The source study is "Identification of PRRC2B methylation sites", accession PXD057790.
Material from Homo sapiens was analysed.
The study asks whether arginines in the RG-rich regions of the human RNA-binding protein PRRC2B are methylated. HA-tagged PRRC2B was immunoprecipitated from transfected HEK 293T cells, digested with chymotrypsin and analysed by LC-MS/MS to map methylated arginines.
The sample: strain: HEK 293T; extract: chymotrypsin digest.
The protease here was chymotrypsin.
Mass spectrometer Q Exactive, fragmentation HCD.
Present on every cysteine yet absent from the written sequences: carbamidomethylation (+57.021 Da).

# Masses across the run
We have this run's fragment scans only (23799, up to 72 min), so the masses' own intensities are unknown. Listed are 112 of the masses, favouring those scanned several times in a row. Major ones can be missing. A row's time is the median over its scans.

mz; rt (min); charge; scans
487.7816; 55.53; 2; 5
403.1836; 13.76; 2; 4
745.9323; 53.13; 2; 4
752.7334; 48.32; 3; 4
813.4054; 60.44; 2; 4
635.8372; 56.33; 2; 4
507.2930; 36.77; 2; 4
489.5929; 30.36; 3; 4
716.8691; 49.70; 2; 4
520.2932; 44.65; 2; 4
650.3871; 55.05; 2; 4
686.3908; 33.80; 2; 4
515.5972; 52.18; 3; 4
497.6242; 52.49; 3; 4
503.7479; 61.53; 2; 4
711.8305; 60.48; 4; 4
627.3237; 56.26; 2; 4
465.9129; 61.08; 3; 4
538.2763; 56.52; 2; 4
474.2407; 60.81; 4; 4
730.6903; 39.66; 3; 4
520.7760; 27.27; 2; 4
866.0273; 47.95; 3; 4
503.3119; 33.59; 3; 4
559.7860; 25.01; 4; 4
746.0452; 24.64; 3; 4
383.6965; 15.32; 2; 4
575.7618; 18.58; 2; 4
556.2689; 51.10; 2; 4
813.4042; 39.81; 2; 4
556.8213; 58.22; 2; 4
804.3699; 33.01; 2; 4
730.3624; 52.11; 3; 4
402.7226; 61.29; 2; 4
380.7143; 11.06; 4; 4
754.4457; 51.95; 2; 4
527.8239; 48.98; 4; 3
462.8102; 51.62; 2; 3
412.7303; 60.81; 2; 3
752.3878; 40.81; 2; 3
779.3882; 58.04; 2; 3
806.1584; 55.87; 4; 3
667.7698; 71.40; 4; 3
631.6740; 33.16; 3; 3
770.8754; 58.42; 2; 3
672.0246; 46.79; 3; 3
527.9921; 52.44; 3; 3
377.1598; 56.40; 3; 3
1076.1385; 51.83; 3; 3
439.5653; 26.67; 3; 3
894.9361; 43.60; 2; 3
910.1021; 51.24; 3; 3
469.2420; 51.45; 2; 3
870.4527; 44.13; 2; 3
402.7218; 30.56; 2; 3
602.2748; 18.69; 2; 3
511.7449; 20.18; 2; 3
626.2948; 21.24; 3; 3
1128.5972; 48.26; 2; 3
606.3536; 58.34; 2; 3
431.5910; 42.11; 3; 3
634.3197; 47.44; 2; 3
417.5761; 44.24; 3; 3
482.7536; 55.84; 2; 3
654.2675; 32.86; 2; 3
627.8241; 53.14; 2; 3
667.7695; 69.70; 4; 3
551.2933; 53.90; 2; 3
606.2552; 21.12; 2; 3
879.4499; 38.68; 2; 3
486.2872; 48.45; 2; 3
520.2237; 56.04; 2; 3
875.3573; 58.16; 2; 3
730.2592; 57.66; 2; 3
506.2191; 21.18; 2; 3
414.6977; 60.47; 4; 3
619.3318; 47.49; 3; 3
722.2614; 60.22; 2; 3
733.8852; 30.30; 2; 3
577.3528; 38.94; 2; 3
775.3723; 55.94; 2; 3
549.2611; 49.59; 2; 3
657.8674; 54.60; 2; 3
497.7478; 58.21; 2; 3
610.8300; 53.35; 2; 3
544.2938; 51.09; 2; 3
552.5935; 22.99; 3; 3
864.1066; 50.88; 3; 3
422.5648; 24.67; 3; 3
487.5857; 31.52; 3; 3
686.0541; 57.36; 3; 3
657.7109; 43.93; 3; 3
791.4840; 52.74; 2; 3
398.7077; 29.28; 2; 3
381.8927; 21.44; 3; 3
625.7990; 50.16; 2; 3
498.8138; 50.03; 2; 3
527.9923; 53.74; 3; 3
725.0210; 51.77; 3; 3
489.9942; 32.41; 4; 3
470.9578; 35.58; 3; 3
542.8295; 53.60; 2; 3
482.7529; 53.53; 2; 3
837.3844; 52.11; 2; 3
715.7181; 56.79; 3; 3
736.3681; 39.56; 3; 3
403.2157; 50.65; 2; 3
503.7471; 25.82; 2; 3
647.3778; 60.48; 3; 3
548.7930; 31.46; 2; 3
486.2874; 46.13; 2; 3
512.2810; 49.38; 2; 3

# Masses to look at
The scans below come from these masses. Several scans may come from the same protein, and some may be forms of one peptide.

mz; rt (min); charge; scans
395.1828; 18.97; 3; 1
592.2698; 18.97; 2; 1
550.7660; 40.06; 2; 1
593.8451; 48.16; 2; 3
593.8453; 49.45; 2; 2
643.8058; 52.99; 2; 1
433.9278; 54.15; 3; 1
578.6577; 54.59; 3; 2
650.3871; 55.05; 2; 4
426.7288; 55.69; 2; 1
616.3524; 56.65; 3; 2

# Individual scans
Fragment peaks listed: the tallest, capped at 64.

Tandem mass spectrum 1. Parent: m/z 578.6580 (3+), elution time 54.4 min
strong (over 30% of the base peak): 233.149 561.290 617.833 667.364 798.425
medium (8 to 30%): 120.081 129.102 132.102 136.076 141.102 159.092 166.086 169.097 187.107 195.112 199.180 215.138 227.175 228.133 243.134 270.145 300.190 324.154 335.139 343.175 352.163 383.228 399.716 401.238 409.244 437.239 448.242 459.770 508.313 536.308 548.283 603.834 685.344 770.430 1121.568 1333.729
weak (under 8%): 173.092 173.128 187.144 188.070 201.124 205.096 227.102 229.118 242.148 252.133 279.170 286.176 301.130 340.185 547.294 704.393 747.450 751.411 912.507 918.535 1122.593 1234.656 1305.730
Ions assigned:
132.102 y1
233.149 y2
401.238 y4
548.283 b4
685.344 b5
343.175 b5++
798.425 b6
399.716 b6++
448.242 b7++
1121.568 b9
561.290 b9++
1234.656 b10
617.833 b10++
1333.729 b11
667.364 b11++
751.411 b13++
215.138 y2-H2O
286.176 y3-H2O
383.228 y4-H2O
918.535 y9-H2O
770.430 a6
1305.730 a11
141.102 int. PA-CO
169.097 int. PA
173.092 int. AT
195.112 int. PP
227.102 int. PE
243.134 int. EI
252.133 int. PAT-H2O
270.145 int. PAT
324.154 int. PPE
340.185 int. PEI
437.239 int. LPPE
536.308 int. PPEIV
136.076 imm. Y
Top hit: RDYLHLPPEIVPATL
Estimated confidence: secure
From: Small ribosomal subunit protein eS10 (RPS10, P46783) (or a close relative)

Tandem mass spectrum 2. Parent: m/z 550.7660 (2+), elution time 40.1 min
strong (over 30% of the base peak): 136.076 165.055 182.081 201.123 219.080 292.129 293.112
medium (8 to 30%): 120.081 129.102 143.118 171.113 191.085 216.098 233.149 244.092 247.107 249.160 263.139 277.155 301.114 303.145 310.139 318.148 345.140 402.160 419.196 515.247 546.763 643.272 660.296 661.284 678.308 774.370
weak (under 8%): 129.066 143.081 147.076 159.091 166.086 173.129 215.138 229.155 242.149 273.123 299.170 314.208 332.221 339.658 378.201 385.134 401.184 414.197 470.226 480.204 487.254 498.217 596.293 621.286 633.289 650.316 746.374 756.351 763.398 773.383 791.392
Ions assigned:
182.081 y1
310.139 y2
277.155 b2
378.201 b3
621.286 b5
678.308 b6
791.392 b7
292.129 y2-H2O
293.112 y2-NH3
660.296 b6-H2O
661.284 b6-NH3
773.383 b7-H2O
774.370 b7-NH3
249.160 a2
650.316 a6
763.398 a7
299.170 int. GIQ
301.114 int. NEG
345.140 int. TNE
402.160 int. TNEG
414.197 int. NEGI
136.076 imm. Y
Top hit: YLTNEGIQY
Estimated confidence: secure
From: Small ribosomal subunit protein eS10 (RPS10, P46783)

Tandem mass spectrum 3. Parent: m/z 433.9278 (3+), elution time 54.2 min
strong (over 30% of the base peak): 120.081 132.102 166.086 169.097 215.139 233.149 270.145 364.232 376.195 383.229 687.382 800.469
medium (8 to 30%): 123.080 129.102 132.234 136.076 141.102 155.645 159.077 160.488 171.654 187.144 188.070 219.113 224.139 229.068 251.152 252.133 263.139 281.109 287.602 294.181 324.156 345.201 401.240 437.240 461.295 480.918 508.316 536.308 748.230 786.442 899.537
Against scan 1, this peptide measures about 434.19 Da lighter. Recurring here: scan 1's y1, y2 and y4. Moved by the same mass: that scan's b5 to 251.152 (b2 here), b6 to 364.232 (b3 here), b9 to 687.382 (b6 here), b10 to 800.469 (b7 here), b11 to 899.537 (b8 here).
Ions assigned:
132.102 y1
233.149 y2
401.240 y4
251.152 b2
364.232 b3
687.382 b6
800.469 b7
899.537 b8
215.139 y2-H2O
383.229 y4-H2O
252.133 int. PAT-H2O
270.145 int. PAT
324.156 int. PPE
437.240 int. LPPE
536.308 int. PPEIV
Top hit: LHLPPEIVPATL
Estimated confidence: secure
From: Small ribosomal subunit protein eS10 (RPS10, P46783) (or a close relative)

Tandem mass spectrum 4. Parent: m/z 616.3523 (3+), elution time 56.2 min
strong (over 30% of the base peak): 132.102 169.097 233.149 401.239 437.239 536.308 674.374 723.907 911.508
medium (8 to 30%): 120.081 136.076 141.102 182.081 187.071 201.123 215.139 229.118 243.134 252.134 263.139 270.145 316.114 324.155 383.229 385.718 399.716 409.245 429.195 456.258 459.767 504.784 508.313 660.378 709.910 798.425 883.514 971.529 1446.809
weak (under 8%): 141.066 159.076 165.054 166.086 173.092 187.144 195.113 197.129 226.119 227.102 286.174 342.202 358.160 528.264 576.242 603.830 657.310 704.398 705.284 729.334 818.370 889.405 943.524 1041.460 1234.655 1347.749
Relative to scan 1, the neutral mass is about 113.08 Da heavier. Shared peaks include that scan's y1, y2 and y4. Shifted by that mass, divided by the ion's charge: scan 1's b5 to 798.425 (b6 here), b5++ to 399.716 (b6++ here), b6 to 911.508 (b7 here), b6++ to 456.258 (b7++ here), b7++ to 504.784 (b8++ here).
Ions assigned:
132.102 y1
233.149 y2
401.239 y4
798.425 b6
399.716 b6++
911.508 b7
456.258 b7++
504.784 b8++
1234.655 b10
1347.749 b11
674.374 b11++
1446.809 b12
723.907 b12++
215.139 y2-H2O
286.174 y3-H2O
383.229 y4-H2O
883.514 a7
141.102 int. PA-CO
169.097 int. PA
173.092 int. AT
195.113 int. PP
197.129 int. VP
227.102 int. PE
243.134 int. EI
252.134 int. PAT-H2O
270.145 int. PAT
324.155 int. PPE
342.202 int. EIV
437.239 int. LPPE
536.308 int. PPEIV
136.076 imm. Y
Top hit: LRDYLHLPPEIVPATL
Estimated confidence: secure
From: Small ribosomal subunit protein eS10 (RPS10, P46783) (or a close relative)

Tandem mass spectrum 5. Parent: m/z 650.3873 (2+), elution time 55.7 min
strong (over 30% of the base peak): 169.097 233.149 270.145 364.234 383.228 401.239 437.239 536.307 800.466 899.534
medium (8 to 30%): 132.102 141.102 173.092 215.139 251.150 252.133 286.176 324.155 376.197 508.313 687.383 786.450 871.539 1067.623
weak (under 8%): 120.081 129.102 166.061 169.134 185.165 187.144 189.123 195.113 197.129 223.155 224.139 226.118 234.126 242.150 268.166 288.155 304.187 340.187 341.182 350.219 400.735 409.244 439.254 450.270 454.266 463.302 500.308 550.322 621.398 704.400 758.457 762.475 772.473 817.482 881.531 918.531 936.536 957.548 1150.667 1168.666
Same neutral mass as scan 3, at another charge, but 2 min later. The peaks in common include that scan's b2, b3, b6, b7, b8, y1, y2 and y4.
Ions assigned:
132.102 y1
233.149 y2
304.187 y3
401.239 y4
500.308 y5
936.536 y9
251.150 b2
364.234 b3
687.383 b6
800.466 b7
400.735 b7++
899.534 b8
450.270 b8++
1067.623 b10
1168.666 b11
215.139 y2-H2O
286.176 y3-H2O
383.228 y4-H2O
918.531 y9-H2O
881.531 b8-H2O
1150.667 b11-H2O
223.155 a2
772.473 a7
871.539 a8
141.102 int. PA-CO
169.097 int. PA
169.134 int. VP-CO
173.092 int. AT
195.113 int. PP
197.129 int. VP
252.133 int. PAT-H2O
268.166 int. VPA
270.145 int. PAT
324.155 int. PPE
340.187 int. PEI
437.239 int. LPPE
439.254 int. PEIV
536.307 int. PPEIV
Top hit: LHLPPEIVPATL
Estimated confidence: secure
From: Small ribosomal subunit protein eS10 (RPS10, P46783) (or a close relative)

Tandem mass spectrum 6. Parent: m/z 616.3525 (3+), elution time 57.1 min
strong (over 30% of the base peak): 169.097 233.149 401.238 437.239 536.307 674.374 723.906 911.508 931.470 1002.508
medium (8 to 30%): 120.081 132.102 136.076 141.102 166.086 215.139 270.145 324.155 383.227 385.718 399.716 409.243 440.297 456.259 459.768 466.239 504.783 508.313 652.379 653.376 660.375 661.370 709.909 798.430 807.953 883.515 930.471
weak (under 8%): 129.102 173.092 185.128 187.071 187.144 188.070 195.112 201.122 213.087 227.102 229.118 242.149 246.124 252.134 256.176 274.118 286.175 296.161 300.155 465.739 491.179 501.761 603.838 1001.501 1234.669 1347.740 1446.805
The same precursor as scan 4. Shared peaks include scan 4's b10, b11, b11++, b12, b12++, y1, y2 and y4.
Ions assigned:
132.102 y1
233.149 y2
401.238 y4
661.370 b5
798.430 b6
399.716 b6++
911.508 b7
456.259 b7++
504.783 b8++
1234.669 b10
1347.740 b11
674.374 b11++
1446.805 b12
723.906 b12++
807.953 b14++
215.139 y2-H2O
286.175 y3-H2O
383.227 y4-H2O
883.515 a7
141.102 int. PA-CO
169.097 int. PA
173.092 int. AT
195.112 int. PP
227.102 int. PE
252.134 int. PAT-H2O
270.145 int. PAT
324.155 int. PPE
437.239 int. LPPE
536.307 int. PPEIV
136.076 imm. Y
Top hit: LRDYLHLPPEIVPATL
Estimated confidence: secure
From: Small ribosomal subunit protein eS10 (RPS10, P46783) (or a close relative)

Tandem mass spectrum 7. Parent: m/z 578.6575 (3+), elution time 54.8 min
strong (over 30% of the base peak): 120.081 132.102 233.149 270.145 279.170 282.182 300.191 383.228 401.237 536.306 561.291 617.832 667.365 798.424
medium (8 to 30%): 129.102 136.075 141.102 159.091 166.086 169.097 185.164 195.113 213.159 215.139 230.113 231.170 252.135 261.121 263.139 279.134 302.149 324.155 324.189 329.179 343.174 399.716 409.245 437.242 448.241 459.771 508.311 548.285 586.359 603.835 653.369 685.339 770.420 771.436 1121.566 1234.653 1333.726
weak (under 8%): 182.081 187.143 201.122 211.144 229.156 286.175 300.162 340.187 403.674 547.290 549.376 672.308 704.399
Same precursor as scan 1 and at about the same time. Recurring here: scan 1's b9++, b10, b10++, b11, b11++, y1, y2 and y4.
Ions assigned:
132.102 y1
233.149 y2
401.237 y4
548.285 b4
685.339 b5
343.174 b5++
798.424 b6
399.716 b6++
448.241 b7++
1121.566 b9
561.291 b9++
1234.653 b10
617.832 b10++
1333.726 b11
667.365 b11++
215.139 y2-H2O
286.175 y3-H2O
383.228 y4-H2O
141.102 int. PA-CO
169.097 int. PA
185.164 int. IV-CO
195.113 int. PP
211.144 int. LP
213.159 int. IV
252.135 int. PAT-H2O
270.145 int. PAT
324.155 int. PPE
340.187 int. PEI
437.242 int. LPPE
536.306 int. PPEIV
136.075 imm. Y
Top hit: RDYLHLPPEIVPATL
Estimated confidence: secure
From: Small ribosomal subunit protein eS10 (RPS10, P46783) (or a close relative)

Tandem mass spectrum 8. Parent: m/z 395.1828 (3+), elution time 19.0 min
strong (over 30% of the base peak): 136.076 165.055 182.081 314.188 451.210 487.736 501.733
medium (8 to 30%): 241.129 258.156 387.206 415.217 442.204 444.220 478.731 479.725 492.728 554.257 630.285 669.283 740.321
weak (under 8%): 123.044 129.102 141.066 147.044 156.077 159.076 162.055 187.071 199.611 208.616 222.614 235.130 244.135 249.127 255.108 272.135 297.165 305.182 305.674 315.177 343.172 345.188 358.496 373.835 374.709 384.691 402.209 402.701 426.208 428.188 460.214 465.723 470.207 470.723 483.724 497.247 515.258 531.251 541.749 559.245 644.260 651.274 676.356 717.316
Ions assigned:
182.081 y1
554.257 y4
669.283 y5
740.321 y6
541.749 y9++
258.156 b2
315.177 b3
444.220 b4
222.614 b4++
515.258 b5
630.285 b6
451.210 b8++
501.733 b9++
651.274 y5-H2O
241.129 b2-NH3
297.165 b3-H2O
426.208 b4-H2O
497.247 b5-H2O
249.127 b5-H2O++
384.691 b7-H2O++
442.204 b8-H2O++
492.728 b9-H2O++
159.076 int. GE-CO
187.071 int. GE
272.135 int. DR
343.172 int. RGE
136.076 imm. Y
Top hit: TRGEADRDTY
Estimated confidence: secure
From: Small ribosomal subunit protein eS10 (RPS10, P46783)

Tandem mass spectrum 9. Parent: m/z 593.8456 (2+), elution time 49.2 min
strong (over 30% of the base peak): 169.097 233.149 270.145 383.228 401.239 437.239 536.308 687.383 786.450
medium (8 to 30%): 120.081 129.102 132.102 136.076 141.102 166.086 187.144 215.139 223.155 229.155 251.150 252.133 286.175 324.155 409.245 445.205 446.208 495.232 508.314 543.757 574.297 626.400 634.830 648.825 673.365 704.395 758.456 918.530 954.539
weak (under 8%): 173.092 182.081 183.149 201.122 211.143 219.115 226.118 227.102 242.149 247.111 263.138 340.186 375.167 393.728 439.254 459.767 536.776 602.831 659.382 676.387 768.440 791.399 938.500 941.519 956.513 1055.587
Relative to scan 5, the neutral mass is about 113.08 Da lighter. The peaks in common include scan 5's y1, y2 and y4. Moved by the same mass, divided by the ion's charge: scan 5's b3 to 251.150 (b2 here), b6 to 574.297 (b5 here), b7 to 687.383 (b6 here), b8 to 786.450 (b7 here), b8++ to 393.728 (b7++ here).
Ions assigned:
132.102 y1
233.149 y2
401.239 y4
251.150 b2
574.297 b5
687.383 b6
786.450 b7
393.728 b7++
954.539 b9
1055.587 b10
215.139 y2-H2O
286.175 y3-H2O
383.228 y4-H2O
918.530 y9-H2O
768.440 b7-H2O
223.155 a2
659.382 a6
758.456 a7
252.133 int. PAT-H2O
270.145 int. PAT
324.155 int. PPE
340.186 int. PEI
437.239 int. LPPE
439.254 int. PEIV
536.308 int. PPEIV
Top hit: HLPPEIVPATL
Estimated confidence: secure
From: Small ribosomal subunit protein eS10 (RPS10, P46783) (or a close relative)

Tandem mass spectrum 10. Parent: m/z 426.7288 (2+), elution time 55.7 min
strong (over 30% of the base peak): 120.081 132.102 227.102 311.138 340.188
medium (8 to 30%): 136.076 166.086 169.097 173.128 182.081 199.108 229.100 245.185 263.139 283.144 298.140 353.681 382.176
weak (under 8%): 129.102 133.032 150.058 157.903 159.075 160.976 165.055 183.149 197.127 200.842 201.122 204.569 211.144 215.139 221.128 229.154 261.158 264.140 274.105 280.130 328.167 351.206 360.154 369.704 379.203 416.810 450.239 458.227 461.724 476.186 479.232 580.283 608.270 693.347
Ions assigned:
132.102 y1
245.185 y2
311.138 b2
382.176 b3
479.232 b4
608.270 b5
283.144 a2
169.097 int. AP
199.108 int. PE-CO
227.102 int. PE
280.130 int. APE-H2O
298.140 int. APE
340.188 int. PEL
120.081 imm. F
136.076 imm. Y
Top hit: FYAPELL
Estimated confidence: favoured
From: Albumin (ALB, P02769, Bos taurus), a common contaminant, if the peptide is right

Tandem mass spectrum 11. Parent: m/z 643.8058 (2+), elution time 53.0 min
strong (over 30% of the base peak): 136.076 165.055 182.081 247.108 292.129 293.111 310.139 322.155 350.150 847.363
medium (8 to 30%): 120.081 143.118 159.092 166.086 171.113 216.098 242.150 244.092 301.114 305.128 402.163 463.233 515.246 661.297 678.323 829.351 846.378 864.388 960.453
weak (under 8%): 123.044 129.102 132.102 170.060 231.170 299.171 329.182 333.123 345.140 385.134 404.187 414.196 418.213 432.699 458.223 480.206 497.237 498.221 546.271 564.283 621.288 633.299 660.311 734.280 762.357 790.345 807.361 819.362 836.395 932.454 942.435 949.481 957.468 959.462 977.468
Relative to scan 2, the neutral mass is about 186.08 Da heavier. Recurring here: scan 2's y1 and y2. Shifted by that mass: that scan's b2 to 463.233 (b3 here), b3 to 564.283 (b4 here), b5 to 807.361 (b6 here), b6 to 864.388 (b7 here), b7 to 977.468 (b8 here).
Ions assigned:
182.081 y1
310.139 y2
350.150 b2
463.233 b3
564.283 b4
678.323 b5
807.361 b6
864.388 b7
977.468 b8
292.129 y2-H2O
293.111 y2-NH3
546.271 b4-H2O
660.311 b5-H2O
661.297 b5-NH3
790.345 b6-NH3
846.378 b7-H2O
847.363 b7-NH3
959.462 b8-H2O
960.453 b8-NH3
322.155 a2
836.395 a7
949.481 a8
143.118 int. GI-CO
171.113 int. GI
216.098 int. TN
242.150 int. IQ
244.092 int. NE
299.171 int. GIQ
301.114 int. NEG
329.182 int. LTN
345.140 int. TNE
402.163 int. TNEG
414.196 int. NEGI
458.223 int. LTNE
136.076 imm. Y
159.092 imm. W
Top hit: WYLTNEGIQY
Estimated confidence: secure
From: Small ribosomal subunit protein eS10 (RPS10, P46783)

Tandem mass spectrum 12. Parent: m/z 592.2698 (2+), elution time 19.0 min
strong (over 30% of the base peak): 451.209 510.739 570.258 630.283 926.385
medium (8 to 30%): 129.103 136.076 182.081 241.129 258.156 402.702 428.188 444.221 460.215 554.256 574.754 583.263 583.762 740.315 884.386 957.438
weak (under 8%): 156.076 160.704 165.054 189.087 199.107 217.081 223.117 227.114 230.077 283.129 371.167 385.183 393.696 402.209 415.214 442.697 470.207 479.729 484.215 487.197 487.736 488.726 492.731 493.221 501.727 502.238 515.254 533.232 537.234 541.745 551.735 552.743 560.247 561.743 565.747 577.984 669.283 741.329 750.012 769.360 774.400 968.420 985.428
Same neutral mass as scan 8, at another charge and at about the same time. Recurring here: scan 8's b5, b6, b8++, y1, y4, y5, y6 and y9++.
Ions assigned:
182.081 y1
283.129 y2
554.256 y4
669.283 y5
740.315 y6
926.385 y8
541.745 y9++
258.156 b2
444.221 b4
515.254 b5
630.283 b6
393.696 b7++
451.209 b8++
537.234 y4-NH3
533.232 y9-NH3++
241.129 b2-NH3
769.360 b7-NH3
385.183 b7-NH3++
884.386 b8-NH3
442.697 b8-NH3++
985.428 b9-NH3
492.731 b9-H2O++
493.221 b9-NH3++
583.263 precursor-H2O++
583.762 precursor-NH3++
189.087 int. DT-CO
217.081 int. DT
136.076 imm. Y
Top hit: TRGEADRDTY
Estimated confidence: secure
From: Small ribosomal subunit protein eS10 (RPS10, P46783)

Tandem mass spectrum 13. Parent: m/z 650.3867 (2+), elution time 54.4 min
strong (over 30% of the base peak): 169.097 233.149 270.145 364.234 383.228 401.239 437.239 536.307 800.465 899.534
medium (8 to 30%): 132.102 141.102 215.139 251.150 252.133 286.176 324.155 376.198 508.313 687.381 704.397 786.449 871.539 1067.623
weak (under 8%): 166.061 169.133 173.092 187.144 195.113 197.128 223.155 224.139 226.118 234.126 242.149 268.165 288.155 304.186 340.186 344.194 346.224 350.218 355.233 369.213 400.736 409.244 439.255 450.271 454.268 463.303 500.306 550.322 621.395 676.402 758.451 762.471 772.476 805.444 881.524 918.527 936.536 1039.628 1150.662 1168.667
Same precursor as scan 5. The peaks in common include that scan's b10, b11, y1, y2, y3, y4, y5 and y9.
Ions assigned:
132.102 y1
233.149 y2
304.186 y3
401.239 y4
500.306 y5
936.536 y9
251.150 b2
364.234 b3
687.381 b6
344.194 b6++
800.465 b7
400.736 b7++
899.534 b8
450.271 b8++
1067.623 b10
1168.667 b11
215.139 y2-H2O
286.176 y3-H2O
383.228 y4-H2O
918.527 y9-H2O
346.224 b3-H2O
881.524 b8-H2O
1150.662 b11-H2O
223.155 a2
772.476 a7
871.539 a8
1039.628 a10
141.102 int. PA-CO
169.097 int. PA
169.133 int. VP-CO
173.092 int. AT
195.113 int. PP
197.128 int. VP
252.133 int. PAT-H2O
268.165 int. VPA
270.145 int. PAT
324.155 int. PPE
340.186 int. PEI
369.213 int. VPAT
437.239 int. LPPE
439.255 int. PEIV
536.307 int. PPEIV
Top hit: LHLPPEIVPATL
Estimated confidence: secure
From: Small ribosomal subunit protein eS10 (RPS10, P46783) (or a close relative)

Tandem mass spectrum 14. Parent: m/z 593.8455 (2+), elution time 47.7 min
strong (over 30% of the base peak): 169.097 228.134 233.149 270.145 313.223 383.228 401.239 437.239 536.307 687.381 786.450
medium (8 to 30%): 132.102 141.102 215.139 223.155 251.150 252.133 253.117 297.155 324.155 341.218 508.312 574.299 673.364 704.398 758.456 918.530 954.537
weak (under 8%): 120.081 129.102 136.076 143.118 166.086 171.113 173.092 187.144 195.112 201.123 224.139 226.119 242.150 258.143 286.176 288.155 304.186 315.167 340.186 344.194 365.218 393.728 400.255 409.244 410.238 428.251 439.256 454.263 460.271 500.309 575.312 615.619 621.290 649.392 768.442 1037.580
Same precursor as scan 9. The peaks in common include that scan's b5, b6, b7, b7++, b9, y1, y2 and y4.
Ions assigned:
132.102 y1
233.149 y2
304.186 y3
401.239 y4
500.309 y5
251.150 b2
574.299 b5
687.381 b6
344.194 b6++
786.450 b7
393.728 b7++
954.537 b9
215.139 y2-H2O
286.176 y3-H2O
383.228 y4-H2O
918.530 y9-H2O
768.442 b7-H2O
1037.580 b10-H2O
223.155 a2
758.456 a7
141.102 int. PA-CO
169.097 int. PA
173.092 int. AT
195.112 int. PP
252.133 int. PAT-H2O
270.145 int. PAT
324.155 int. PPE
340.186 int. PEI
437.239 int. LPPE
439.256 int. PEIV
536.307 int. PPEIV
Top hit: HLPPEIVPATL
Estimated confidence: secure
From: Small ribosomal subunit protein eS10 (RPS10, P46783) (or a close relative)

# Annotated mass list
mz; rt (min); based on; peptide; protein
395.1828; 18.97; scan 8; TRGEADRDTY; RPS10
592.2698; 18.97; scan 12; TRGEADRDTY; RPS10
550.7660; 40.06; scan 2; YLTNEGIQY; RPS10
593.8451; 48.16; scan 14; HLPPEIVPATL; RPS10 (or a close relative)
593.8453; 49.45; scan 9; HLPPEIVPATL; RPS10 (or a close relative)
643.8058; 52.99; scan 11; WYLTNEGIQY; RPS10
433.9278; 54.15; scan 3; LHLPPEIVPATL; RPS10 (or a close relative)
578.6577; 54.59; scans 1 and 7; RDYLHLPPEIVPATL; RPS10 (or a close relative)
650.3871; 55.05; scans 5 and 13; LHLPPEIVPATL; RPS10 (or a close relative)
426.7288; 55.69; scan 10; FYAPELL (uncertain); ALB of Bos taurus, a contaminant, if the peptide is right
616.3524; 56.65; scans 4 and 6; LRDYLHLPPEIVPATL; RPS10 (or a close relative)

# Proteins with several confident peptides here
- Scans 1, 2, 3, 4, 5, 6, 7, 8, 9, 11, 12, 13 and 14: 7 peptides of Small ribosomal subunit protein eS10 (RPS10, P46783). These scans cover residues 69-94 and 118-127 of its 165 residues. 4 of the peptides could also come from a close relative.